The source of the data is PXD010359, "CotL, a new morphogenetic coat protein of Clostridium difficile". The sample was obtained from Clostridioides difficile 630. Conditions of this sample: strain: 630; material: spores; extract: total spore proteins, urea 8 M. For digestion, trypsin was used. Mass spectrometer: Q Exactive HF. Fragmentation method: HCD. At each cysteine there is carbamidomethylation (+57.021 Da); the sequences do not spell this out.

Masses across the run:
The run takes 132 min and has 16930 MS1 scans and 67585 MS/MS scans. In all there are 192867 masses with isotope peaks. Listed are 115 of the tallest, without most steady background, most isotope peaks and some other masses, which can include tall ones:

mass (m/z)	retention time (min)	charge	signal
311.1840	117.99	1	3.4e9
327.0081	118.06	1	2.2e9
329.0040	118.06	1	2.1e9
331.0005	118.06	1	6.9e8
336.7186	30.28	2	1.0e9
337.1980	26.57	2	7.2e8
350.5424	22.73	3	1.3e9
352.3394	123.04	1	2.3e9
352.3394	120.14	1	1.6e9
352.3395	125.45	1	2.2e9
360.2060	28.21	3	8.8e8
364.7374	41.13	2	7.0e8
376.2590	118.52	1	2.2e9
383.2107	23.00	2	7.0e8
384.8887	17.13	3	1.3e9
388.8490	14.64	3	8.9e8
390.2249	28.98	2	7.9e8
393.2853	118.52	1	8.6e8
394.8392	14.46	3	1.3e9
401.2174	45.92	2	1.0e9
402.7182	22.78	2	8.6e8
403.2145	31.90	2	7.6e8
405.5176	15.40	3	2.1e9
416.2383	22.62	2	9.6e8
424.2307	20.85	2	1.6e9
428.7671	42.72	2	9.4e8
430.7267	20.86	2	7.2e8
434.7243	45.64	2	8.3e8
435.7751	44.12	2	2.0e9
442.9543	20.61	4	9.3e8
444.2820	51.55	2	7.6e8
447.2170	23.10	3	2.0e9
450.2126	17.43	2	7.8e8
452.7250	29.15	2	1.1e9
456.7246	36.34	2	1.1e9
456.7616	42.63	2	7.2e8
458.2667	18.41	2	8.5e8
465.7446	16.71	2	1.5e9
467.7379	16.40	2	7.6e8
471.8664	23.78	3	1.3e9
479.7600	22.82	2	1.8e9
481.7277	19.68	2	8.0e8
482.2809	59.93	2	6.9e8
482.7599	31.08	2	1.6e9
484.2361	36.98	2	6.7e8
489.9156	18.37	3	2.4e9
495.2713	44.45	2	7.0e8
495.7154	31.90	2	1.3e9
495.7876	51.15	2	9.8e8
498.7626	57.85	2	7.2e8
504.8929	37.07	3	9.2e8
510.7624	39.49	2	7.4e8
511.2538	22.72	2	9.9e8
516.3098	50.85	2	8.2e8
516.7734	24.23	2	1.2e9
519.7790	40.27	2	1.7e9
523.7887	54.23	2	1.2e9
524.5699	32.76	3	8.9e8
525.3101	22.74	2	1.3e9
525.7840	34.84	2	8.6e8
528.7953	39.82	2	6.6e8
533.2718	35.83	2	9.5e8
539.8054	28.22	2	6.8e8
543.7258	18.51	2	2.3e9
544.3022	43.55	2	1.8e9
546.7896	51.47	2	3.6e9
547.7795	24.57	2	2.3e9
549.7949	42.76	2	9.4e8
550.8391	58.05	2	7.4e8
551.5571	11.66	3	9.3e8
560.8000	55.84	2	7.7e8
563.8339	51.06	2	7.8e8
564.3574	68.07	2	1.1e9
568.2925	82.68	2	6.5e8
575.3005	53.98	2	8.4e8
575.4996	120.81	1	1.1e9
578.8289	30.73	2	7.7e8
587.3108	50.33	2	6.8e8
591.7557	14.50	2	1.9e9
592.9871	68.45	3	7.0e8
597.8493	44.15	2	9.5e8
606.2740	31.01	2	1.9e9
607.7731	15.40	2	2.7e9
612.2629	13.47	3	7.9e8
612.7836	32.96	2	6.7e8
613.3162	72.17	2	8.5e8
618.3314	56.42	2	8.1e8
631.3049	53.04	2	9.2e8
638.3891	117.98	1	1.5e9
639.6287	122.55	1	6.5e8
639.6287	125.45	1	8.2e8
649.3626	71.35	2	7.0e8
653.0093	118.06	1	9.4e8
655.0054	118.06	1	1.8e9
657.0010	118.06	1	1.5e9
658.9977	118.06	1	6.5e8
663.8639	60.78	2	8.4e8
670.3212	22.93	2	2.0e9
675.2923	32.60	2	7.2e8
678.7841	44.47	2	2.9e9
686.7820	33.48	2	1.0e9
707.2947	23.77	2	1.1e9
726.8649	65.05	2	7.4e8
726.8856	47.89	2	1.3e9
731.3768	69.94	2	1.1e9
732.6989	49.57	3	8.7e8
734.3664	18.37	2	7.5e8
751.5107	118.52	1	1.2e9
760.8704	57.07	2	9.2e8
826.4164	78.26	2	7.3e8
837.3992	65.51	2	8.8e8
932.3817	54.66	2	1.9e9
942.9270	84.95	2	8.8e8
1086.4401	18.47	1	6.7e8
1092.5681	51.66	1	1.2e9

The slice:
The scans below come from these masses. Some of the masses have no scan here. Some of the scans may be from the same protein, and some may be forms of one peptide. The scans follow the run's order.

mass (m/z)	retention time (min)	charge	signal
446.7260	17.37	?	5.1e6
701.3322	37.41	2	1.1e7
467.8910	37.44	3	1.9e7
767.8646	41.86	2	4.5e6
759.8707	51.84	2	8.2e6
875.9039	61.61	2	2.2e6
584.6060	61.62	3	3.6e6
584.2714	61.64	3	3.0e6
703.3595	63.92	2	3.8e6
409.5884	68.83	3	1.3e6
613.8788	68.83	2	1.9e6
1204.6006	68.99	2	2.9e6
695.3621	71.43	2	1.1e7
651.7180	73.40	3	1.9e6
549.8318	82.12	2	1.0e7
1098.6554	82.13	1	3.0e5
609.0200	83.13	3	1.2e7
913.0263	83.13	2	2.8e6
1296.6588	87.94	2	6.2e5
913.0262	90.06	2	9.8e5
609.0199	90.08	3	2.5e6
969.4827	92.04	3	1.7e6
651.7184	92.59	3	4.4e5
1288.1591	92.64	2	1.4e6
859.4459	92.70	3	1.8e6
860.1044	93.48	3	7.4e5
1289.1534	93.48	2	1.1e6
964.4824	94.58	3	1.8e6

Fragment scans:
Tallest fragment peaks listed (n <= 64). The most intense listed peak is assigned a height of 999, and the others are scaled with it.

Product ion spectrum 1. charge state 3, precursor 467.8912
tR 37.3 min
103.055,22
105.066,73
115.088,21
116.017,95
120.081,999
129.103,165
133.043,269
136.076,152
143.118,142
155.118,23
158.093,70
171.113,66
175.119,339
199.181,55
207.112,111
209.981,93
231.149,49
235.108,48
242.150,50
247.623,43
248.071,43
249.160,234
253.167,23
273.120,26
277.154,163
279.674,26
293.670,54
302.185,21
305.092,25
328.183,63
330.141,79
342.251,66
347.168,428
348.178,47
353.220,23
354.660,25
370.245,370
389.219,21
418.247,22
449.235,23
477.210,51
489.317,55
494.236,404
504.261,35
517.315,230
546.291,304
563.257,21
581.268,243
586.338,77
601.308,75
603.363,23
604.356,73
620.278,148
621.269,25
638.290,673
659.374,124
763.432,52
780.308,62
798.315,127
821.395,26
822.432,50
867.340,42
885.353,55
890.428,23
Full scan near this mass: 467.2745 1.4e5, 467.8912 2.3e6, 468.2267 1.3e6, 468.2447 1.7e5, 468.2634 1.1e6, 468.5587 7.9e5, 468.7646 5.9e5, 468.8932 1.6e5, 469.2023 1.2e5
Peptide matches:
1) KAAVFSCGSFGDR	confident
Protein: Serine-pyruvate aminotransferase (CD630_09940, Q18AJ4)
Fragment matches: {"imm F": 120.08, "y6": 638.29, "y3": 347.17, "y4": 494.24, "b4": 370.25, "y1": 175.12, "imm C(cam)": 133.04, "y5": 581.27, "b5": 517.32, "y6-18": 620.28, "int(AV-28)": 143.12, "y7": 798.32, "int(FS-28)": 207.11, "y3-17": 330.14, "b6-18": 586.34, "y1-17": 158.09, "int(AV)": 171.11, "a4": 342.25, "y7-18": 780.31, "a5": 489.32, "y8": 885.35, "b6-18^2": 293.67, "y4-17": 477.21, "int(AAV)": 242.15, "int(FS)": 235.11, "int(SC)": 248.07, "y4^2": 247.62, "y8-18": 867.34, "y2-17": 273.12, "b8": 821.40, "int(SCG)": 305.09, "y6-17": 621.27, "b4-17": 353.22, "b3-18": 253.17, "b9-18": 890.43, "y5-18": 563.26, "int(AAVF)": 389.22}
Another precursor seems to contribute: IYIPTNSK, 2+, precursor 468.26. Ions: b2 277.15, y4 449.24, y5 546.29, y6 659.37, y7 822.43

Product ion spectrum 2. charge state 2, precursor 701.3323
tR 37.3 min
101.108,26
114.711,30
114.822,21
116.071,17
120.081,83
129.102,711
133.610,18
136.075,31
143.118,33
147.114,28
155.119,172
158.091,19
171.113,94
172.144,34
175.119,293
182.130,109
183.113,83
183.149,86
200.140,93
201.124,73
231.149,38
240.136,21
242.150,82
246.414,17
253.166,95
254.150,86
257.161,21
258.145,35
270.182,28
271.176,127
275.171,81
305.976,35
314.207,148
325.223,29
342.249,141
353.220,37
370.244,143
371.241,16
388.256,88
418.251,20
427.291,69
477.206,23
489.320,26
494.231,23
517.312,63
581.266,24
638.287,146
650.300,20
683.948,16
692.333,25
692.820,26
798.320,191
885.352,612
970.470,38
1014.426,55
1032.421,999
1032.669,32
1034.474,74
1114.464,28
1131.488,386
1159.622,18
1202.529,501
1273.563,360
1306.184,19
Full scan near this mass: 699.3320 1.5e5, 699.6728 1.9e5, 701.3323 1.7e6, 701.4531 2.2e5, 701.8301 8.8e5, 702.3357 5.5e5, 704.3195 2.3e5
Same neutral mass as scan 1, at another charge and at about the same time. The peaks in common include scan 1's b4, b5, y1, y4, y5, y6, y7 and y8.
Peptide matches:
1) KAAVFSCGSFGDR	confident
Protein: Serine-pyruvate aminotransferase (CD630_09940, Q18AJ4)
Fragment matches: {"y9": 1032.42, "y8": 885.35, "y11": 1202.53, "y10": 1131.49, "y12": 1273.56, "y1": 175.12, "y7": 798.32, "y6": 638.29, "b4": 370.24, "a4": 342.25, "b3": 271.18, "b2-18": 182.13, "b3-18": 253.17, "int(AV)": 171.11, "b2": 200.14, "b3-17": 254.15, "imm F": 120.08, "b2-17": 183.11, "int(AAV)": 242.15, "b5": 517.31, "b4-17": 353.22, "a2": 172.14, "int(AV-28)": 143.12, "y10-17": 1114.46, "a5": 489.32, "a1": 101.11, "precursor-17^2": 692.82, "precursor-18^2": 692.33, "y5": 581.27, "y4-17": 477.21, "y4": 494.23, "y1-17": 158.09}

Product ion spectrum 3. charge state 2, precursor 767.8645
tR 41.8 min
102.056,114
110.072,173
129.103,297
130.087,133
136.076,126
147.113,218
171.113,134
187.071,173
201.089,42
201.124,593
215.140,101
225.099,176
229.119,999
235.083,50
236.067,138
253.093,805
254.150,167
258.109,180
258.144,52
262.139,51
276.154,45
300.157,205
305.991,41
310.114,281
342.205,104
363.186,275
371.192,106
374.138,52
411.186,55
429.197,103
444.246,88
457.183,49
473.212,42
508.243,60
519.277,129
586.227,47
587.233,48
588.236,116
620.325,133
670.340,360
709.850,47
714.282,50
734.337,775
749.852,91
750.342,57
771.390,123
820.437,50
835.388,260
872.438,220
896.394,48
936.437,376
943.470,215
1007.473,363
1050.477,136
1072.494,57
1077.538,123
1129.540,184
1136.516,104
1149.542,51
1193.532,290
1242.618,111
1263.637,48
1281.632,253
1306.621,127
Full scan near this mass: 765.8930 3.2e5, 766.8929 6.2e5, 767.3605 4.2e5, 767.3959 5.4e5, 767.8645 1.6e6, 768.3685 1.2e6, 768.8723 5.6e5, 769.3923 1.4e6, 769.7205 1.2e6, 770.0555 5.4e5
Peptide matches:
1) VELGEATTPEM[+15.9949]VDK	probable
Protein: Serine-pyruvate aminotransferase (CD630_09940, Q18AJ4)
Fragment matches: {"b2": 229.12, "y6": 734.34, "a2": 201.12, "y8": 936.44, "y9": 1007.47, "y6-64": 670.34, "y1-18": 129.10, "y11": 1193.53, "y7": 835.39, "y8-64": 872.44, "y1": 147.11, "y9-64": 943.47, "int(ELG)": 300.16, "y11-64": 1129.54, "int(GEA)": 258.11, "y1-17": 130.09, "y12": 1306.62, "y7-64": 771.39, "int(PEM[+15.9949]VD)": 588.24, "imm E": 102.06, "y12-64": 1242.62, "int(LGEA)": 371.19, "y10": 1136.52, "b3": 342.21, "int(ELGE)": 429.20, "y4-64": 444.25, "y4": 508.24, "int(PEM[+15.9949])": 374.14, "y2": 262.14}
Another precursor seems to contribute: DHGFEQSLTGVSEK, 2+, precursor 767.36. Ions: b2 253.09, y2 276.15, b3 310.11, y3 363.19, b4 457.18, y5 519.28, b5 586.23, y6 620.33, b6 714.28, y8 820.44, y10 1077.54, y12 1281.63

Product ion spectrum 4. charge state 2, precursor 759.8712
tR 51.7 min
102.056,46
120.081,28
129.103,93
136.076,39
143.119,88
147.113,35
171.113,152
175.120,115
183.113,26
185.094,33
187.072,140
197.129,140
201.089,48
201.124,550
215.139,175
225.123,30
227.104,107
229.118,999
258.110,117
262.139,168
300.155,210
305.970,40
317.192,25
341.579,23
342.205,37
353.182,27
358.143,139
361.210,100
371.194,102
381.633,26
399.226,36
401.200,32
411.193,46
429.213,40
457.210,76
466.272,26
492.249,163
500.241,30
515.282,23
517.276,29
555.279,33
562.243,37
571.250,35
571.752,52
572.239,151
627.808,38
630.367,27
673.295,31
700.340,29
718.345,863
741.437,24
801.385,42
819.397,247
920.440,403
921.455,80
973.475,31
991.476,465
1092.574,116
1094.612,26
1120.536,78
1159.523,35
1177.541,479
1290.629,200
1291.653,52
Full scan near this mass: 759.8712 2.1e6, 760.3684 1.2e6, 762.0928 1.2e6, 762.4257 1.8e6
Relative to scan 3, the neutral mass is about 15.99 Da lighter. Shared peaks include scan 3's b2, b3, y1 and y2. Shifted by that mass: that scan's y4 to 492.25, y6 to 718.35, y7 to 819.40, y8 to 920.44, y9 to 991.48.
Peptide matches:
1) VELGEATTPEMVDK	confident
Protein: Serine-pyruvate aminotransferase (CD630_09940, Q18AJ4)
Fragment matches: {"b2": 229.12, "y6": 718.35, "a2": 201.12, "y11": 1177.54, "y9": 991.48, "y8": 920.44, "y7": 819.40, "int(ELG)": 300.16, "y12": 1290.63, "y2": 262.14, "y4": 492.25, "int(LG)": 171.11, "int(PEMVD)": 572.24, "int(GE)": 187.07, "int(PEM)": 358.14, "int(GEA)": 258.11, "int(PE)": 227.10, "int(LGEA)": 371.19, "y3": 361.21, "y1-18": 129.10, "int(LG-28)": 143.12, "y10": 1120.54, "int(PEMV)": 457.21, "int(EA)": 201.09, "imm E": 102.06, "b8": 801.39, "b3": 342.21, "b4": 399.23, "y11-18": 1159.52, "y1": 147.11, "y7-18^2": 401.20, "y9-18": 973.48, "b7": 700.34}

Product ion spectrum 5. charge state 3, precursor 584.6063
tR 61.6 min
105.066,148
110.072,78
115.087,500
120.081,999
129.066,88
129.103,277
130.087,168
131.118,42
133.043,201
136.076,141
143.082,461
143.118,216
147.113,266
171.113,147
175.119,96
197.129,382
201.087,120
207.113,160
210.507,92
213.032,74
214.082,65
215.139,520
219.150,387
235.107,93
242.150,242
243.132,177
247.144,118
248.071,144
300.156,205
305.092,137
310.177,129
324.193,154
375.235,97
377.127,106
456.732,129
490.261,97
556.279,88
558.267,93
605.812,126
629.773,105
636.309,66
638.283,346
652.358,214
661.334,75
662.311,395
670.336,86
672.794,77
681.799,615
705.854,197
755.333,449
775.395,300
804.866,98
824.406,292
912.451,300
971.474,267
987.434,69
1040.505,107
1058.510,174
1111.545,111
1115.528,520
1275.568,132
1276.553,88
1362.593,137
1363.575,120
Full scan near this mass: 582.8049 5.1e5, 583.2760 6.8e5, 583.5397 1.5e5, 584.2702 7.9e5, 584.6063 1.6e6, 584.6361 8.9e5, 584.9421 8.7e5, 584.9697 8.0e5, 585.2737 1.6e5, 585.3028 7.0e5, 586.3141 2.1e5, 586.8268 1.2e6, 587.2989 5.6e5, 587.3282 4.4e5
Peptide matches:
1) AAVFSCGSFGDRWYK with an M+1 precursor	confident
Protein: Serine-pyruvate aminotransferase (CD630_09940, Q18AJ4)
Fragment matches: {"imm F": 120.08, "y11^2": 681.80, "y9": 1115.53, "a2": 115.09, "b2": 143.08, "y12^2": 755.33, "int(VF-28)": 219.15, "y10^2": 638.28, "y6": 824.41, "y1-18": 129.10, "y7": 971.47, "y1": 147.11, "b3": 242.15, "int(AV-28)": 143.12, "y4": 652.36, "imm C(cam)": 133.04, "y8": 1058.51, "y1-17": 130.09, "int(FS-28)": 207.11, "int(AV)": 171.11, "int(SC)": 248.07, "imm Y": 136.08, "y11": 1362.59, "int(SCG)": 305.09, "y10": 1275.57, "y2": 310.18, "int(VF)": 247.14, "y8-18": 1040.51, "y10-17^2": 629.77, "y13^2": 804.87, "y9^2": 558.27, "int(FS)": 235.11, "y11-18^2": 672.79}

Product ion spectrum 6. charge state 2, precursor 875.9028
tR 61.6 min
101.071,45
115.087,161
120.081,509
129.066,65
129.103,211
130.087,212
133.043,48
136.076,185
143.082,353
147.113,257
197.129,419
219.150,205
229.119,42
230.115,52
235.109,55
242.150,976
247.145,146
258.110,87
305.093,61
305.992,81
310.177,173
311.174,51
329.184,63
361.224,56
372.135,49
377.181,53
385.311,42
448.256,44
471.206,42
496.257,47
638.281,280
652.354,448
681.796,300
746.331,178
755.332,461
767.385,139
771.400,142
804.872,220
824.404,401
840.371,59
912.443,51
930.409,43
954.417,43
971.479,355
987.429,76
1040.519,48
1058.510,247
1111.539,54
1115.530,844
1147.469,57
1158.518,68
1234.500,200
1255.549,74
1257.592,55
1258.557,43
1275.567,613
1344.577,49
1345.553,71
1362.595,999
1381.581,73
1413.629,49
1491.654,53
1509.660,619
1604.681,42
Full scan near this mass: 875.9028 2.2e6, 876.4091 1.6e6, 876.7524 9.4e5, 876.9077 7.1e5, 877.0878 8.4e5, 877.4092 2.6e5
Peptide matches:
1) AAVFSCGSFGDRWYK	confident
Protein: Serine-pyruvate aminotransferase (CD630_09940, Q18AJ4)
Fragment matches: {"y11": 1362.60, "b3": 242.15, "y9": 1115.53, "y12": 1509.66, "y10": 1275.57, "imm F": 120.08, "y12^2": 755.33, "y4": 652.35, "y6": 824.40, "y7": 971.48, "b2": 143.08, "y11^2": 681.80, "y10^2": 638.28, "y1": 147.11, "y8": 1058.51, "y13^2": 804.87, "y1-17": 130.09, "y1-18": 129.10, "int(VF-28)": 219.15, "imm Y": 136.08, "y12-18^2": 746.33, "y2": 310.18, "a2": 115.09, "int(VF)": 247.15, "y5": 767.39, "b12": 1255.55, "y11-17": 1345.55, "int(SCG)": 305.09, "y14^2": 840.37, "int(FS)": 235.11, "y12-18": 1491.65, "y11-18": 1344.58, "imm C(cam)": 133.04, "y3": 496.26, "b14": 1604.68}

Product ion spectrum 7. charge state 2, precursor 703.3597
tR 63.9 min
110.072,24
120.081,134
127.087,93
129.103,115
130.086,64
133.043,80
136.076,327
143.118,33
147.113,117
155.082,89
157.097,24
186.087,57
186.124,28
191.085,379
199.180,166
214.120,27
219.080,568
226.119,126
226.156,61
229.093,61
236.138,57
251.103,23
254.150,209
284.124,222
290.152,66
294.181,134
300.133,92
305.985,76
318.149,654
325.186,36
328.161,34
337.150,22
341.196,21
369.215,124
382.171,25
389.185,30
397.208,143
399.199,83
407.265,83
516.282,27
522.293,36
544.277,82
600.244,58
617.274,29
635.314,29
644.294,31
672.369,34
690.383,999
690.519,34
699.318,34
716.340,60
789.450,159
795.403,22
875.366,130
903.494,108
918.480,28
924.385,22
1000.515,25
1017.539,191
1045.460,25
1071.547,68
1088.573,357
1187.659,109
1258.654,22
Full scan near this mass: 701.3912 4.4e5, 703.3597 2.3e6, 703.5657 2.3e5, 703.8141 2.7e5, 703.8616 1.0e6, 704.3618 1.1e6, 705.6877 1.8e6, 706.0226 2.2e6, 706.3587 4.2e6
Peptide matches:
1) M[+15.9949]AVANNVPADIFK	confident
Protein: Serine-pyruvate aminotransferase (CD630_09940, Q18AJ4)
Fragment matches: {"y6": 690.38, "b3": 318.15, "b2": 219.08, "a2": 191.09, "y10": 1088.57, "int(PAD)": 284.12, "b3-64": 254.15, "y9": 1017.54, "y7": 789.45, "int(PADI)": 397.21, "imm F": 120.08, "y2": 294.18, "y1": 147.11, "y1-18": 129.10, "y8": 903.49, "int(ANN)": 300.13, "b2-64": 155.08, "y3": 407.27, "int(VANN)": 399.20, "int(PADIF)": 544.28, "y10-17": 1071.55, "a3": 290.15, "y1-17": 130.09, "int(NN)": 229.09, "b7": 716.34, "b6-17": 600.24, "int(AN)": 186.09, "y4": 522.29, "b4-64": 325.19, "b7-17": 699.32, "int(NNV)": 328.16, "y6-18": 672.37, "b4": 389.19, "b6": 617.27, "int(NV-28)": 186.12, "int(NV)": 214.12, "y9-17": 1000.52}

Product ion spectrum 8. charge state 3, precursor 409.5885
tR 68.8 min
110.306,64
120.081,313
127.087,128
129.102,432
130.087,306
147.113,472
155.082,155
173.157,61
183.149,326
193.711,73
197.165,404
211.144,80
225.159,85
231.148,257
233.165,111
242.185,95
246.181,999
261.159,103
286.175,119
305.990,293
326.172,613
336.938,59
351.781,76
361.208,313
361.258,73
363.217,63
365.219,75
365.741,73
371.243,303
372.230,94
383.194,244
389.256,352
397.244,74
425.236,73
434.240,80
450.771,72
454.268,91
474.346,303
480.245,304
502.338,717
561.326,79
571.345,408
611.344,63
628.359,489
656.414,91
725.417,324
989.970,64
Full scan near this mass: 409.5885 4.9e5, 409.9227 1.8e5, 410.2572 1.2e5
Peptide matches:
1) KLFIPGPIDVK	confident
Protein: Serine-pyruvate aminotransferase (CD630_09940, Q18AJ4)
Fragment matches: {"y2": 246.18, "b4": 502.34, "int(PID)": 326.17, "y6": 628.36, "y1": 147.11, "y1-18": 129.10, "y5": 571.35, "b3": 389.26, "int(IP-28)": 183.15, "y7": 725.42, "imm F": 120.08, "y3": 361.21, "y1-17": 130.09, "int(PGPID)": 480.25, "a4": 474.35, "b3-18": 371.24, "int(GPID)": 383.19, "int(PG)": 155.08, "int(PG-28)": 127.09, "y5^2": 286.18, "int(LF-28)": 233.17, "int(LF)": 261.16, "b2": 242.19, "b3-17": 372.23, "b6": 656.41, "b2-17": 225.16, "int(IP)": 211.14, "int(IPGP)": 365.22, "a3": 361.26, "int(PIDV)": 425.24, "y7^2": 363.22, "y6-17": 611.34}

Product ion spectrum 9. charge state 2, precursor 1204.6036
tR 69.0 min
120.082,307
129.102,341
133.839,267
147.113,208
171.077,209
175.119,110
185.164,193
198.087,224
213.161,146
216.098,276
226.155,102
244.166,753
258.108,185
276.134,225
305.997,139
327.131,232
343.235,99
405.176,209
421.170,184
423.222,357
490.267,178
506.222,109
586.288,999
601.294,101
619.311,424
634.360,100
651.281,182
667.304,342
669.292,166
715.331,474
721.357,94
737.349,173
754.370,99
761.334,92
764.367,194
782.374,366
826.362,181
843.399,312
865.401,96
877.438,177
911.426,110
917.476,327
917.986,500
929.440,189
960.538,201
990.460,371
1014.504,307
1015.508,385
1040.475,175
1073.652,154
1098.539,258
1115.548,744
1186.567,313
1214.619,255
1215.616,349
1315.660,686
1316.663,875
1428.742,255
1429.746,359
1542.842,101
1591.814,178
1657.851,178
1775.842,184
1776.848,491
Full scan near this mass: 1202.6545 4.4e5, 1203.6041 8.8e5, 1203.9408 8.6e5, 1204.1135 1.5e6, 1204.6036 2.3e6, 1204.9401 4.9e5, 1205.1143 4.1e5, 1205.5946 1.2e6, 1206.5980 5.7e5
Peptide matches:
1) VLSTGEYDLITVTHNETSTGIR with an M+2 precursor	probable
Protein: Serine-pyruvate aminotransferase (CD630_09940, Q18AJ4)
Fragment matches: {"y12 iso1": 1316.66, "y10": 1115.55, "y12": 1315.66, "y9 iso1": 1015.51, "y13 iso1": 1429.75, "y11 iso1": 1215.62, "y9": 1014.50, "y10-17": 1098.54, "y11": 1214.62, "y13": 1428.74, "a2": 185.16, "y8": 877.44, "b2": 213.16, "y1": 175.12, "y6": 634.36, "b8": 865.40}

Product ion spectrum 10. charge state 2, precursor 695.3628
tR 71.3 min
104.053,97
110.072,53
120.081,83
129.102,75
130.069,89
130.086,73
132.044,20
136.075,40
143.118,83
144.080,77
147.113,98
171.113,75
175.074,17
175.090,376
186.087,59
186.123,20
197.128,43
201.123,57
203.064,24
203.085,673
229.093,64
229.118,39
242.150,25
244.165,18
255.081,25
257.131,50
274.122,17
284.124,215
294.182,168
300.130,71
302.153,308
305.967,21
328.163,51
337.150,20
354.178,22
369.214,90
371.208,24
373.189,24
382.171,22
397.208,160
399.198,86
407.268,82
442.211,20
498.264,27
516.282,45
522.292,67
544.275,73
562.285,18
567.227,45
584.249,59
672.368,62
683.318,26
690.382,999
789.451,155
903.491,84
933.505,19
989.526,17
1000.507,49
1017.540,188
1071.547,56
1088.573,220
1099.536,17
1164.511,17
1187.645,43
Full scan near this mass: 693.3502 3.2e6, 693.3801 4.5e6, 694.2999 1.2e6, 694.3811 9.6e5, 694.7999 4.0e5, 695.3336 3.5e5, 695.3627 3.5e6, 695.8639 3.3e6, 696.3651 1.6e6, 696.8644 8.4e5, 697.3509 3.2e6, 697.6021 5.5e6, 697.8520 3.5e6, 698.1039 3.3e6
Against scan 7, the neutral mass is about 15.99 Da lighter. Recurring here: that scan's y2, y3, y4, y6, y7, y8, y9 and y10. Moved by the same mass: scan 7's b2 to 203.09, b3 to 302.15, b4 to 373.19.
Peptide matches:
1) MAVANNVPADIFK	confident
Protein: Serine-pyruvate aminotransferase (CD630_09940, Q18AJ4)
Fragment matches: {"y6": 690.38, "b2": 203.09, "a2": 175.09, "b3": 302.15, "y10": 1088.57, "int(PAD)": 284.12, "y9": 1017.54, "y2": 294.18, "int(PADI)": 397.21, "y7": 789.45, "y1": 147.11, "imm M": 104.05, "int(VANN)": 399.20, "y8": 903.49, "imm F": 120.08, "int(AV-28)": 143.12, "y3": 407.27, "int(AV)": 171.11, "y1-18": 129.10, "y1-17": 130.09, "int(PADIF)": 544.28, "int(ANN)": 300.13, "y4": 522.29, "int(NN)": 229.09, "y6-18": 672.37, "int(AN)": 186.09, "b6-17": 584.25, "int(DI-28)": 201.12, "y10-17": 1071.55, "int(NNV)": 328.16, "y9-17": 1000.51, "int(VP)": 197.13, "y11": 1187.65, "int(DI)": 229.12, "b7-17": 683.32, "int(AVA)": 242.15, "b4": 373.19}

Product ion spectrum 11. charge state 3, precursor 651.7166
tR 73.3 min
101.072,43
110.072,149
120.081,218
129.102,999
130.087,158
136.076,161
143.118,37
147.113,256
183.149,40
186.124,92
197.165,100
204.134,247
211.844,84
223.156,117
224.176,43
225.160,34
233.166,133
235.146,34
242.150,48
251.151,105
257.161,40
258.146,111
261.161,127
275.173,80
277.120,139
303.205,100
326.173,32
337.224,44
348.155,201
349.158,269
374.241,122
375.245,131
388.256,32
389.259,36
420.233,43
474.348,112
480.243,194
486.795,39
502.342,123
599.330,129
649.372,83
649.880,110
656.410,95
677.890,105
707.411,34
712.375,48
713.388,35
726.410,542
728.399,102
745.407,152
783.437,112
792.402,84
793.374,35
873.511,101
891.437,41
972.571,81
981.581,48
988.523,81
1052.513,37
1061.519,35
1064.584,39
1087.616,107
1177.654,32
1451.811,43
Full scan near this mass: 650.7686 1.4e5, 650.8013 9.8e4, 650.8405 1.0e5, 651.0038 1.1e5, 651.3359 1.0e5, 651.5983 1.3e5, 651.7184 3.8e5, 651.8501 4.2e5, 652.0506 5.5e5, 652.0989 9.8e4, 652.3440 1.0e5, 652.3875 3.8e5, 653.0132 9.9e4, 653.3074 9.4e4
Against scan 8, this peptide measures about 726.38 Da heavier. The peaks in common include that scan's b3, b4, b6 and y1. Moved by the same mass, divided by the ion's charge: scan 8's y2 to 972.57 (y8 here), y3 to 1087.62 (y9 here), y5^2 to 649.37 (y11^2 here), y7 to 1451.81 (y13 here), y7^2 to 726.41 (y13^2 here).
Peptide matches:
1) KLFIPGPIDVKEEVLQK	confident
Protein: Serine-pyruvate aminotransferase (CD630_09940, Q18AJ4)
Fragment matches: {"y1-18": 129.10, "y13^2": 726.41, "y1": 147.11, "imm F": 120.08, "int(PGPID)": 480.24, "y1-17": 130.09, "y6": 745.41, "y5-17": 599.33, "b4": 502.34, "int(LFI)": 374.24, "a4": 474.35, "b14^2": 783.44, "y2-17": 258.15, "y9": 1087.62, "y12^2": 677.89, "y7": 873.51, "b6": 656.41, "b3-18^2": 186.12, "y11^2": 649.37, "y8": 972.57, "y2": 275.17, "b9": 981.58, "b2-18": 224.18, "y13": 1451.81, "imm Q": 101.07, "y2-18": 257.16, "y8^2": 486.80, "b3": 389.26, "b2-17": 225.16, "int(PID)": 326.17, "y3": 388.26}

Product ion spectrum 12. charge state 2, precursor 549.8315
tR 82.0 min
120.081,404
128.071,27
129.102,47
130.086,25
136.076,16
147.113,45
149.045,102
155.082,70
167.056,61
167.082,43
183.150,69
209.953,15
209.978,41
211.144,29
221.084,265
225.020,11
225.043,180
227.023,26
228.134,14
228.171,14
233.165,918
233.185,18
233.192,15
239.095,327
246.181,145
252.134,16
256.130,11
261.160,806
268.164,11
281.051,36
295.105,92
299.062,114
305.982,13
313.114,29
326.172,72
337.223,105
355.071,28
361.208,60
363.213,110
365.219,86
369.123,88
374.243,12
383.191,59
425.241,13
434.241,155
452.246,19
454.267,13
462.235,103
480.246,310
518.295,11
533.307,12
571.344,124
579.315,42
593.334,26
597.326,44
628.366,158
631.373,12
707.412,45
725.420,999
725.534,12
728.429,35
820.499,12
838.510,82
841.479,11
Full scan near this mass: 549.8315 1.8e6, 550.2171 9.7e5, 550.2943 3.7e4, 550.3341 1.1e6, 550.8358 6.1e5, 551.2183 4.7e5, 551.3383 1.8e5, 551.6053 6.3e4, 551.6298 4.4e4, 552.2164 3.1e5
Relative to scan 8, this peptide measures about 128.10 Da lighter. The peaks in common include that scan's y1, y2, y3, y5, y6, y7 and y7^2. Shifted by that mass: that scan's b3 to 261.16 (b2 here), b4 to 374.24 (b3 here).
Peptide matches:
1) LFIPGPIDVK	confident
Protein: Serine-pyruvate aminotransferase (CD630_09940, Q18AJ4)
Fragment matches: {"y7": 725.42, "a2": 233.17, "b2": 261.16, "imm F": 120.08, "int(PGPID)": 480.25, "y6": 628.37, "y2": 246.18, "y5": 571.34, "y7^2": 363.21, "int(IPGP)": 365.22, "y8": 838.51, "int(PID)": 326.17, "int(PG)": 155.08, "int(IP-28)": 183.15, "y3": 361.21, "int(GPID)": 383.19, "y1-18": 129.10, "y1": 147.11, "y7-18": 707.41, "int(PGPIDV)": 579.32, "int(IP)": 211.14, "y1-17": 130.09, "int(PGP)": 252.13, "y2-18": 228.17, "int(PIDV)": 425.24, "y8-18": 820.50, "b3": 374.24, "int(IPG)": 268.16}

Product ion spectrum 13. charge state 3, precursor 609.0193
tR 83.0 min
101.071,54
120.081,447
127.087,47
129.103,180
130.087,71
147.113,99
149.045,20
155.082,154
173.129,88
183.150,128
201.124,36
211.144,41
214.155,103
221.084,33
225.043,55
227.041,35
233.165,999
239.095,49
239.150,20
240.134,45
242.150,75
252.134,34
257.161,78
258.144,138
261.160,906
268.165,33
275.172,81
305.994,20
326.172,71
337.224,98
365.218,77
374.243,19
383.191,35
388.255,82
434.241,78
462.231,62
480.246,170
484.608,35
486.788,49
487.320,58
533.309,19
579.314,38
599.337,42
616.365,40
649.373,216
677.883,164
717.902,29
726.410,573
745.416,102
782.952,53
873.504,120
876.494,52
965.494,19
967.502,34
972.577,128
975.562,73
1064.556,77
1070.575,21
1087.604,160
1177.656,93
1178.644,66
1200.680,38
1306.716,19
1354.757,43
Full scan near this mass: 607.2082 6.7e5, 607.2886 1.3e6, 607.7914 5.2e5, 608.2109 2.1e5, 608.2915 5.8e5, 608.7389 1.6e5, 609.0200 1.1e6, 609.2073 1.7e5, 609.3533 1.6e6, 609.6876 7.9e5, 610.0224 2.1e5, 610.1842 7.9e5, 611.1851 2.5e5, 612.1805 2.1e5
Relative to scan 11, the neutral mass is about 128.09 Da lighter. Shared peaks include that scan's y6, y7, y8, y8^2, y9, y11^2, y12^2 and y13^2. Shifted by that mass: scan 11's b3 to 261.16 (b2 here), b4 to 374.24 (b3 here).
Peptide matches:
1) LFIPGPIDVKEEVLQK	confident
Protein: Serine-pyruvate aminotransferase (CD630_09940, Q18AJ4)
Fragment matches: {"a2": 233.17, "b2": 261.16, "y13^2": 726.41, "imm F": 120.08, "y11^2": 649.37, "y1-18": 129.10, "int(PGPID)": 480.25, "y12^2": 677.88, "y9": 1087.60, "int(PG)": 155.08, "y2-17": 258.14, "y8": 972.58, "int(IP-28)": 183.15, "y7": 873.50, "int(LQ-28)": 214.16, "y6": 745.42, "y1": 147.11, "y3": 388.26, "y2": 275.17, "y2-18": 257.16, "int(IPGP)": 365.22, "int(LQ)": 242.15, "int(PID)": 326.17, "y1-17": 130.09, "y4": 487.32, "imm Q": 101.07, "y14^2": 782.95, "y8^2": 486.79, "int(PG-28)": 127.09, "y12": 1354.76, "y5-17": 599.34, "int(IP)": 211.14, "y5": 616.37, "y10": 1200.68, "int(PGPIDV)": 579.31, "int(GPID)": 383.19, "y13^3": 484.61, "int(PGP)": 252.13, "int(IPG)": 268.17, "y13-17^2": 717.90, "y9-17": 1070.58, "b3": 374.24}

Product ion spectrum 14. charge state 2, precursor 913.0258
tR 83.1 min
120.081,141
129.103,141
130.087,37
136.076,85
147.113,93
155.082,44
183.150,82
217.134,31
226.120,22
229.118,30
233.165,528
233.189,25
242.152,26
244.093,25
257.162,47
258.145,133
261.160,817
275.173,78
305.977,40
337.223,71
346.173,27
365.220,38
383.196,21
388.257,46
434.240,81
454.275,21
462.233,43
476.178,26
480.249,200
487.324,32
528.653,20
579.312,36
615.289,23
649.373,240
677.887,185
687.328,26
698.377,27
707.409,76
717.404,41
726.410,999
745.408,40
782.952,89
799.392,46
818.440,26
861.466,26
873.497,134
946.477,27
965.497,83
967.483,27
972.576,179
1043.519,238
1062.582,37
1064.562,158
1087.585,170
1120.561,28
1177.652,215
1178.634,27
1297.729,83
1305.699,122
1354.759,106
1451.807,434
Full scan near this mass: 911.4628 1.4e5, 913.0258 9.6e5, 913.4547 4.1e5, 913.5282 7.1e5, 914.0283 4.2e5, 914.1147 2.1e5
The same neutral mass as scan 13, at another charge and at about the same time. Recurring here: scan 13's y7, y8, y9, y11^2, y12, y12^2, y13^2 and y14^2.
Peptide matches:
1) LFIPGPIDVKEEVLQK	confident
Protein: Serine-pyruvate aminotransferase (CD630_09940, Q18AJ4)
Fragment matches: {"y13^2": 726.41, "b2": 261.16, "a2": 233.17, "y13": 1451.81, "y11^2": 649.37, "int(PGPID)": 480.25, "y12^2": 677.89, "y8": 972.58, "y9": 1087.59, "imm F": 120.08, "y1-18": 129.10, "y7": 873.50, "y2-17": 258.15, "y12": 1354.76, "y1": 147.11, "y14^2": 782.95, "y11": 1297.73, "y2": 275.17, "y2-18": 257.16, "y3": 388.26, "int(PG)": 155.08, "y13-18^2": 717.40, "y6": 745.41, "int(IPGP)": 365.22, "y1-17": 130.09, "int(PGPIDV)": 579.31, "y4": 487.32, "int(ID)": 229.12, "int(LQ)": 242.15, "int(GPID)": 383.20}

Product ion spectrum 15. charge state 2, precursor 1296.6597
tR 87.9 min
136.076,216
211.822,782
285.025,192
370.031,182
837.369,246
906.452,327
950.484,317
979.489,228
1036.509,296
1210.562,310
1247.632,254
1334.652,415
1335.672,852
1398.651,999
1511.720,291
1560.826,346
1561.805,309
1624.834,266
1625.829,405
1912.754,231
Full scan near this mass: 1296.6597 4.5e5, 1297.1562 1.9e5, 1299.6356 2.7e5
Peptide matches:
1) LFYTNNTILLSTSSGTGLM[+15.9949]EGSIR with an M+1 precursor	probable
Protein: Serine-pyruvate aminotransferase (CD630_09940, Q18AJ4)
Fragment matches: {"y14": 1398.65, "y14-64": 1334.65, "y16 iso1": 1625.83, "y16-64": 1560.83, "y12": 1210.56, "y10": 1036.51, "y15": 1511.72, "y16": 1624.83, "b7-17": 837.37, "y9": 979.49, "imm Y": 136.08}

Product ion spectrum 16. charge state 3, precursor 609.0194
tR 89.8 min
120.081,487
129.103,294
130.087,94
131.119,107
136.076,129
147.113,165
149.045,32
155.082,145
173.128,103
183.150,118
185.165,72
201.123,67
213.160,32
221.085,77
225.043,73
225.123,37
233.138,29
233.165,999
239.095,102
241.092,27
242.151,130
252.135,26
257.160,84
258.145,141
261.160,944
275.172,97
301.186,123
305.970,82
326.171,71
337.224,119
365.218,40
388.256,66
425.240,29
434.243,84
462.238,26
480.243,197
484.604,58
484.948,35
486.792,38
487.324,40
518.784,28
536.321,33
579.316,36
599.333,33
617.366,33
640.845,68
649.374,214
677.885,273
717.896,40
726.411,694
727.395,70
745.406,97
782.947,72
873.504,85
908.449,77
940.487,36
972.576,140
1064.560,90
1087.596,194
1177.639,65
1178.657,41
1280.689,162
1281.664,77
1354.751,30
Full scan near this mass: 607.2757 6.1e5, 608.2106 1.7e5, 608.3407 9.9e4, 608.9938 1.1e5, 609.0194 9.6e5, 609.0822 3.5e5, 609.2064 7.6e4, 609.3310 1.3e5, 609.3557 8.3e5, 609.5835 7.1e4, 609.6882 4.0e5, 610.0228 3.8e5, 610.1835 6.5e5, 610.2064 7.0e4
Same precursor as scan 13, but 7 min later. The peaks in common include scan 13's y8, y8^2, y9, y11^2, y12, y12^2, y13^2 and y14^2.
Peptide matches:
1) LFIPGPIDVKEEVLQK	confident
Protein: Serine-pyruvate aminotransferase (CD630_09940, Q18AJ4)
Fragment matches: {"a2": 233.17, "b2": 261.16, "y13^2": 726.41, "imm F": 120.08, "y1-18": 129.10, "y12^2": 677.89, "y11^2": 649.37, "int(PGPID)": 480.24, "y9": 1087.60, "y1": 147.11, "int(PG)": 155.08, "y2-17": 258.15, "y8": 972.58, "int(LQ)": 242.15, "y6": 745.41, "y2": 275.17, "y1-17": 130.09, "y7": 873.50, "y2-18": 257.16, "int(VL-28)": 185.17, "y14^2": 782.95, "int(PID)": 326.17, "y6-18": 727.40, "y3": 388.26, "y13-17^2": 717.90, "int(IPGP)": 365.22, "y4": 487.32, "y8^2": 486.79, "int(PGPIDV)": 579.32, "y5-17": 599.33, "int(VL)": 213.16, "y12": 1354.75, "int(PIDV)": 425.24, "int(PGP)": 252.14}

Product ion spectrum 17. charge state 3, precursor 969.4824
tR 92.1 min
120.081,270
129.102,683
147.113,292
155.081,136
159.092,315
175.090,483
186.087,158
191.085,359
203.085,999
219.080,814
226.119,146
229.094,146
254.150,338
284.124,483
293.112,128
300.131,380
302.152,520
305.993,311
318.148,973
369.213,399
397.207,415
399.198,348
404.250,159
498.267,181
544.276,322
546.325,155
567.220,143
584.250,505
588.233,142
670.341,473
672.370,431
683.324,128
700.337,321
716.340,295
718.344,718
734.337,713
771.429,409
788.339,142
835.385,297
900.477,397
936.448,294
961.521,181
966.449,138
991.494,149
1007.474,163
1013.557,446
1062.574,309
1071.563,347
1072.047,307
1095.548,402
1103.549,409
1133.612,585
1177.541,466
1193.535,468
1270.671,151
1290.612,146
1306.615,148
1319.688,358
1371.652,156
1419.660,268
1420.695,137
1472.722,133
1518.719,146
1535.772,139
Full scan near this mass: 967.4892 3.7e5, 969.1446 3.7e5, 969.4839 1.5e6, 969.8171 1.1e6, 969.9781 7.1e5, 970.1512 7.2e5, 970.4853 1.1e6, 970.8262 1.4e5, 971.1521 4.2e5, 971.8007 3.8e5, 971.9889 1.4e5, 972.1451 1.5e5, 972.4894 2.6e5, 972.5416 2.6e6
Peptide matches:
1) MAVANNVPADIFKVELGEATTPEM[+15.9949]VDK with an M+1 precursor	probable
Protein: Serine-pyruvate aminotransferase (CD630_09940, Q18AJ4)
Fragment matches: {"b2": 203.09, "y13^2": 718.34, "y6": 734.34, "y1-18": 129.10, "b3": 302.15, "b6-17": 584.25, "a2": 175.09, "int(PAD)": 284.12, "y6-64": 670.34, "y11": 1193.54, "int(PADIFK)": 672.37, "int(PADI)": 397.21, "y20^2": 1103.55, "int(ANN)": 300.13, "int(VANN)": 399.20, "int(PADIF)": 544.28, "b7": 700.34, "y7": 835.39, "y8": 936.45, "y1": 147.11, "imm F": 120.08, "y9": 1007.47, "b26-17^2": 1371.65, "y12": 1306.62, "int(PEM[+15.9949]VD)": 588.23, "b10-17": 966.45, "b7-17": 683.32}

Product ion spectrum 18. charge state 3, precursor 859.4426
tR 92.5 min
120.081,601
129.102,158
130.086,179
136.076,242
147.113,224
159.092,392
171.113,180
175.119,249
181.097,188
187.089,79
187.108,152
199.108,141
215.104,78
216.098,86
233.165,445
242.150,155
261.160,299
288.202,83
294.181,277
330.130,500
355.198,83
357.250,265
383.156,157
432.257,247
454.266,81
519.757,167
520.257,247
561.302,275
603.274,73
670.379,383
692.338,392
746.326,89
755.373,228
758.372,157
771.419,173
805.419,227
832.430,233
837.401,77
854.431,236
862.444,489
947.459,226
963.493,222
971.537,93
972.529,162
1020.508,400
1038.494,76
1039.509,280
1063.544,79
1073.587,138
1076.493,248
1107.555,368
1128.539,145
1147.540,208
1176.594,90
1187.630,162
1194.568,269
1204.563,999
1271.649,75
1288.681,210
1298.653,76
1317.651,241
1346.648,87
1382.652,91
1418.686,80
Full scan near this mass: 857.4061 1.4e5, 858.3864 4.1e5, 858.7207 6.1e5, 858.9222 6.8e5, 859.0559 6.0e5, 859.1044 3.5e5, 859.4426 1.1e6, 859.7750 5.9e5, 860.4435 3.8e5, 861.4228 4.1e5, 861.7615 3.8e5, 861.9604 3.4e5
Peptide matches:
1) LFYTNNTILLSTSSGTGLMEGSIR with an M+1 precursor	probable
Protein: Serine-pyruvate aminotransferase (CD630_09940, Q18AJ4)
Fragment matches: {"imm F": 120.08, "y8": 862.44, "a2": 233.17, "y10": 1020.51, "y6": 692.34, "y11": 1107.56, "b2": 261.16, "y5": 561.30, "y12": 1194.57, "y1": 175.12, "y4": 432.26, "imm Y": 136.08, "y7": 805.42, "y9": 963.49, "y14": 1382.65, "int(GTG)": 216.10, "y2": 288.20, "b9-17": 1063.54}

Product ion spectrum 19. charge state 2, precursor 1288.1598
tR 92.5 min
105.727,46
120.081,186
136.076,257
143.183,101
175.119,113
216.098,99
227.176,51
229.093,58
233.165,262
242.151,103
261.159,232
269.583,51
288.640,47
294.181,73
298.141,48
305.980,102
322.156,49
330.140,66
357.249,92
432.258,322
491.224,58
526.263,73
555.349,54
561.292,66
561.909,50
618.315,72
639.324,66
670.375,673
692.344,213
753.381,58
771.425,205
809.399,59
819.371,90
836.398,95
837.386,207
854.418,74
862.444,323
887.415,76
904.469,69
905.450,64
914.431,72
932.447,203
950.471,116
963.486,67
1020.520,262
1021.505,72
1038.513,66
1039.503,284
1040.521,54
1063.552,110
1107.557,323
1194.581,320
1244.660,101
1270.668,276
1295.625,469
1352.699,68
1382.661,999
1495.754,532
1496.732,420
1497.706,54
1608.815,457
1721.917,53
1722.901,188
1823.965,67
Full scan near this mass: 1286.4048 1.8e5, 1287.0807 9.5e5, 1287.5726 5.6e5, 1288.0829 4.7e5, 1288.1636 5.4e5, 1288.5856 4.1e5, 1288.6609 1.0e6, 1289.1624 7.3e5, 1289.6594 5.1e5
Peptide matches:
1) LFYTNNTILLSTSSGTGLMEGSIR	confident
Protein: Serine-pyruvate aminotransferase (CD630_09940, Q18AJ4)
Fragment matches: {"y14": 1382.66, "y15": 1495.75, "y13": 1295.63, "y16": 1608.82, "y8": 862.44, "y11": 1107.56, "y4": 432.26, "y12": 1194.58, "a2": 233.17, "y10": 1020.52, "imm Y": 136.08, "b2": 261.16, "y6": 692.34, "b7-17": 837.39, "imm F": 120.08, "b8-17": 950.47, "y1": 175.12, "b9-17": 1063.55, "int(TN)": 216.10, "b7-18": 836.40, "b7": 854.42, "y9": 963.49, "int(TNN)": 330.14, "b5": 639.32, "y5": 561.29, "int(NN)": 229.09, "y17": 1721.92, "int(IL)": 227.18}

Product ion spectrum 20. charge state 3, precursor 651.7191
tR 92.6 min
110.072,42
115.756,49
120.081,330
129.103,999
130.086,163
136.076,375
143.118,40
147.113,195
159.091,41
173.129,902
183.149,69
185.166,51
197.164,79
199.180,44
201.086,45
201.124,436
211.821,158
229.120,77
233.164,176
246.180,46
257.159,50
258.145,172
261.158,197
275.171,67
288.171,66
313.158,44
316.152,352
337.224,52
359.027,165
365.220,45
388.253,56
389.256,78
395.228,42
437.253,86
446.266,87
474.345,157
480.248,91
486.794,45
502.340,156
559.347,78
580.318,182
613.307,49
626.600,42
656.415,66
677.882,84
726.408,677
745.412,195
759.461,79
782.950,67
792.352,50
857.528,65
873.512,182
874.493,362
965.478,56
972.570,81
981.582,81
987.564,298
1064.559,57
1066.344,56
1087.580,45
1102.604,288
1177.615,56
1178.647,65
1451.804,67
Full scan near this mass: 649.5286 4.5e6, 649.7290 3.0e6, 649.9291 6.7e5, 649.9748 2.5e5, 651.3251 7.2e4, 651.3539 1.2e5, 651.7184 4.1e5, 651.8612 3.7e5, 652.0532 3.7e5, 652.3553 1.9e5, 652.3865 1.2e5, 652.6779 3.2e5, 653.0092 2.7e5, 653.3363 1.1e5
Same precursor as scan 11, but 19 min later. The peaks in common include that scan's y3, y6, y7, y8, y8^2, y12^2, y13 and y13^2.
Peptide matches:
1) KLFIPGPIDVKEEVLQK	confident
Protein: Serine-pyruvate aminotransferase (CD630_09940, Q18AJ4)
Fragment matches: {"y1-18": 129.10, "y13^2": 726.41, "imm F": 120.08, "y6": 745.41, "y1": 147.11, "y7": 873.51, "y2-17": 258.15, "y1-17": 130.09, "a4": 474.35, "b4": 502.34, "int(PGPID)": 480.25, "y7^2": 437.25, "y12^2": 677.88, "y8": 972.57, "b9": 981.58, "b3": 389.26, "y2": 275.17, "y14^2": 782.95, "y13": 1451.80, "b6": 656.42, "y3": 388.25, "y2-18": 257.16, "y8^2": 486.79, "y9": 1087.58, "int(IPGP)": 365.22}

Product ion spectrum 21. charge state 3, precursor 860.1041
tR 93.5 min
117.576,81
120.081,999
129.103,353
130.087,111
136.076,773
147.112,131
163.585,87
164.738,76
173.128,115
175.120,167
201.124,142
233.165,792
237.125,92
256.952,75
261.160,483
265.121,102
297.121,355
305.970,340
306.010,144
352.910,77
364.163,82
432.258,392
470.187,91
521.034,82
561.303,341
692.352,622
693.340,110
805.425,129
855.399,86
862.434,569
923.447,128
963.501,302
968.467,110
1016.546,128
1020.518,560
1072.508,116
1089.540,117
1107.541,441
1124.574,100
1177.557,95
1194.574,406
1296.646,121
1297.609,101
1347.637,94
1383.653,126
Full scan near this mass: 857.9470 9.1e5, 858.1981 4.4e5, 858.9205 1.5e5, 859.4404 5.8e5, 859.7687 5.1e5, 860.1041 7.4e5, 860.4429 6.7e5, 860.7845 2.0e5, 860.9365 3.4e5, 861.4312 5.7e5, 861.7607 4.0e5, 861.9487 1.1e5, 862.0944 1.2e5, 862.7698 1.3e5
Peptide matches:
1) LFYTNN[+0.9840]TILLSTSSGTGLMEGSIR with an M+2 precursor	possible
2) LFYTN[+0.9840]NTILLSTSSGTGLMEGSIR with an M+2 precursor	possible
Protein: Serine-pyruvate aminotransferase (CD630_09940, Q18AJ4)
Fragment matches (top candidate): {"imm F": 120.08, "a2": 233.17, "imm Y": 136.08, "y6": 692.35, "y8": 862.43, "y10": 1020.52, "b2": 261.16, "y11": 1107.54, "y12": 1194.57, "y4": 432.26, "y5": 561.30, "y9": 963.50, "y1": 175.12, "int(LS)": 201.12, "y7": 805.43, "y11-18": 1089.54, "int(LS-28)": 173.13, "b8": 968.47, "int(YT)": 265.12, "y12-17": 1177.56, "int(YT-28)": 237.13, "b7": 855.40}

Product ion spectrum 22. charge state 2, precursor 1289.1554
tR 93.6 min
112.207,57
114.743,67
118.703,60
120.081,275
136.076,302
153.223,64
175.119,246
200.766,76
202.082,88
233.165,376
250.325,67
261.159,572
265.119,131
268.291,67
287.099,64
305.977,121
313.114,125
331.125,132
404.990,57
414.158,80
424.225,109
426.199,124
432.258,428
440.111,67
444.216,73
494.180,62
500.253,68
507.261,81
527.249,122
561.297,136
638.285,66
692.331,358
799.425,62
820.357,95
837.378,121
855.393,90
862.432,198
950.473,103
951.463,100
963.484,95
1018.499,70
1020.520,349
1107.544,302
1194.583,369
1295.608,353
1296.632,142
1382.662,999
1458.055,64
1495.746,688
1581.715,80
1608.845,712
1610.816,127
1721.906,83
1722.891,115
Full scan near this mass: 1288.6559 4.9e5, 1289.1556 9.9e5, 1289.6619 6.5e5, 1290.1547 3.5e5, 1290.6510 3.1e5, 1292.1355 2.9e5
Peptide matches:
1) LFYTN[+0.9840]NTILLSTSSGTGLMEGSIR with an M+1 precursor	possible
2) LFYTNN[+0.9840]TILLSTSSGTGLMEGSIR with an M+1 precursor	possible
3) LFYTNNTILLSTSSGTGLMEGSIR with an M+2 precursor	unlikely
Either deamidation, or the instrument picked a heavier isotope.
Protein: Serine-pyruvate aminotransferase (CD630_09940, Q18AJ4)
Fragment matches (top candidate): {"y14": 1382.66, "y16": 1608.85, "y15": 1495.75, "b2": 261.16, "y4": 432.26, "a2": 233.17, "y12": 1194.58, "y6": 692.33, "y13": 1295.61, "y10": 1020.52, "imm Y": 136.08, "y11": 1107.54, "imm F": 120.08, "y1": 175.12, "y8": 862.43, "y5": 561.30, "int(TN[+0.9840]N)": 331.13, "int(YT)": 265.12, "int(TN[+0.9840]N-18)": 313.11, "b7-18": 837.38, "b3": 424.23, "b8-18": 950.47, "b8-17": 951.46, "y9": 963.48, "b7": 855.39, "y17": 1721.91, "b4-18": 507.26}

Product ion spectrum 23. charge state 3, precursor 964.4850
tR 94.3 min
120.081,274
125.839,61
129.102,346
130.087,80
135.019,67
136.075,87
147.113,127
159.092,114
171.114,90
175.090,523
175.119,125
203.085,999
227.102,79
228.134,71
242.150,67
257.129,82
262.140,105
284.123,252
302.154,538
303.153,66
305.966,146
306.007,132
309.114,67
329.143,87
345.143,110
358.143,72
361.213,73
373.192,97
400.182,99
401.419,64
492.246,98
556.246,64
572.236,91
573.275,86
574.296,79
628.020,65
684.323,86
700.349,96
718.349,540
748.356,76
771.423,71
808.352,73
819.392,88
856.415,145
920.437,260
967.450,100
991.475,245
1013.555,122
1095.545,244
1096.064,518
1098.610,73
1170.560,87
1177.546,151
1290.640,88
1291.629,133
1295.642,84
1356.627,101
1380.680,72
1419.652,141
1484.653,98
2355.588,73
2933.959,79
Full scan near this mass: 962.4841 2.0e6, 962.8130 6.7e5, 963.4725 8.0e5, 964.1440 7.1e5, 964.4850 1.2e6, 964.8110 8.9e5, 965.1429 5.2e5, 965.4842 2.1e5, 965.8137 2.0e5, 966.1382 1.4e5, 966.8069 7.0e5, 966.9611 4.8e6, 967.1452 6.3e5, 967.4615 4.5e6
Peptide matches:
1) MAVANNVPADIFKVELGEATTPEMVDK with an M+2 precursor	confident
Protein: Serine-pyruvate aminotransferase (CD630_09940, Q18AJ4)
Fragment matches: {"b2": 203.09, "y6": 718.35, "b3": 302.15, "a2": 175.09, "y1-18": 129.10, "imm F": 120.08, "y8": 920.44, "int(PAD)": 284.12, "y9": 991.48, "y20^2": 1095.55, "y11": 1177.55, "y13": 1419.65, "y1": 147.11, "y2": 262.14, "y4": 492.25, "b4": 373.19, "b7": 700.35, "int(PEMVD)": 572.24, "int(AV)": 171.11, "y12": 1290.64, "y7": 819.39, "y1-17": 130.09, "int(PE)": 227.10, "y3": 361.21, "int(PEM)": 358.14, "int(AVA)": 242.15}

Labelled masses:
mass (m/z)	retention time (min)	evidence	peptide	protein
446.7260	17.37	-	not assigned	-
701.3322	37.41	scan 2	KAAVFSCGSFGDR	Serine-pyruvate aminotransferase (Q18AJ4)
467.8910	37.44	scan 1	KAAVFSCGSFGDR	Serine-pyruvate aminotransferase (Q18AJ4)
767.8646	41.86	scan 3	VELGEATTPEM[+15.9949]VDK	Serine-pyruvate aminotransferase (Q18AJ4)
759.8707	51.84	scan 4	VELGEATTPEMVDK	Serine-pyruvate aminotransferase (Q18AJ4)
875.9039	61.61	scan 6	AAVFSCGSFGDRWYK	Serine-pyruvate aminotransferase (Q18AJ4)
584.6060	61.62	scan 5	AAVFSCGSFGDRWYK with an M+1 precursor	Serine-pyruvate aminotransferase (Q18AJ4)
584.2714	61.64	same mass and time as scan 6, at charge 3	AAVFSCGSFGDRWYK	Serine-pyruvate aminotransferase (Q18AJ4)
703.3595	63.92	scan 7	M[+15.9949]AVANNVPADIFK	Serine-pyruvate aminotransferase (Q18AJ4)
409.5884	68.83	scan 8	KLFIPGPIDVK	Serine-pyruvate aminotransferase (Q18AJ4)
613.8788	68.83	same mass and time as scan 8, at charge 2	KLFIPGPIDVK	Serine-pyruvate aminotransferase (Q18AJ4)
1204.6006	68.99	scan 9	VLSTGEYDLITVTHNETSTGIR with an M+2 precursor	Serine-pyruvate aminotransferase (Q18AJ4)
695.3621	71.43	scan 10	MAVANNVPADIFK	Serine-pyruvate aminotransferase (Q18AJ4)
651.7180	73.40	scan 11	KLFIPGPIDVKEEVLQK	Serine-pyruvate aminotransferase (Q18AJ4)
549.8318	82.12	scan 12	LFIPGPIDVK	Serine-pyruvate aminotransferase (Q18AJ4)
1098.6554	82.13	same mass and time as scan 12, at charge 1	LFIPGPIDVK	Serine-pyruvate aminotransferase (Q18AJ4)
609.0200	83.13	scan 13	LFIPGPIDVKEEVLQK	Serine-pyruvate aminotransferase (Q18AJ4)
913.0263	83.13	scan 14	LFIPGPIDVKEEVLQK	Serine-pyruvate aminotransferase (Q18AJ4)
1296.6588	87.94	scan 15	LFYTNNTILLSTSSGTGLM[+15.9949]EGSIR with an M+1 precursor	Serine-pyruvate aminotransferase (Q18AJ4)
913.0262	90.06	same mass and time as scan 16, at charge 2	LFIPGPIDVKEEVLQK	Serine-pyruvate aminotransferase (Q18AJ4)
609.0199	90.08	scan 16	LFIPGPIDVKEEVLQK	Serine-pyruvate aminotransferase (Q18AJ4)
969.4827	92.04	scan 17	MAVANNVPADIFKVELGEATTPEM[+15.9949]VDK with an M+1 precursor	Serine-pyruvate aminotransferase (Q18AJ4)
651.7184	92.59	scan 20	KLFIPGPIDVKEEVLQK	Serine-pyruvate aminotransferase (Q18AJ4)
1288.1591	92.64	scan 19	LFYTNNTILLSTSSGTGLMEGSIR	Serine-pyruvate aminotransferase (Q18AJ4)
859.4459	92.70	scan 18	LFYTNNTILLSTSSGTGLMEGSIR with an M+1 precursor	Serine-pyruvate aminotransferase (Q18AJ4)
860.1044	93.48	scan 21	LFYTNN[+0.9840]TILLSTSSGTGLMEGSIR with an M+2 precursor (uncertain)	Serine-pyruvate aminotransferase (Q18AJ4)
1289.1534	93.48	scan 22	LFYTN[+0.9840]NTILLSTSSGTGLMEGSIR with an M+1 precursor (uncertain)	Serine-pyruvate aminotransferase (Q18AJ4)
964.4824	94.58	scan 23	MAVANNVPADIFKVELGEATTPEMVDK with an M+2 precursor	Serine-pyruvate aminotransferase (Q18AJ4)

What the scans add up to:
- Scans 1, 2, 3, 4, 5, 6, 7, 8, 9, 10, 11, 12, 13, 14, 15, 16, 17, 18, 19, 20, 21, 22 and 23: 11 peptides of Serine-pyruvate aminotransferase (CD630_09940, Q18AJ4). These scans cover residues 4-20, 47-70 and 76-140 of its 358 residues.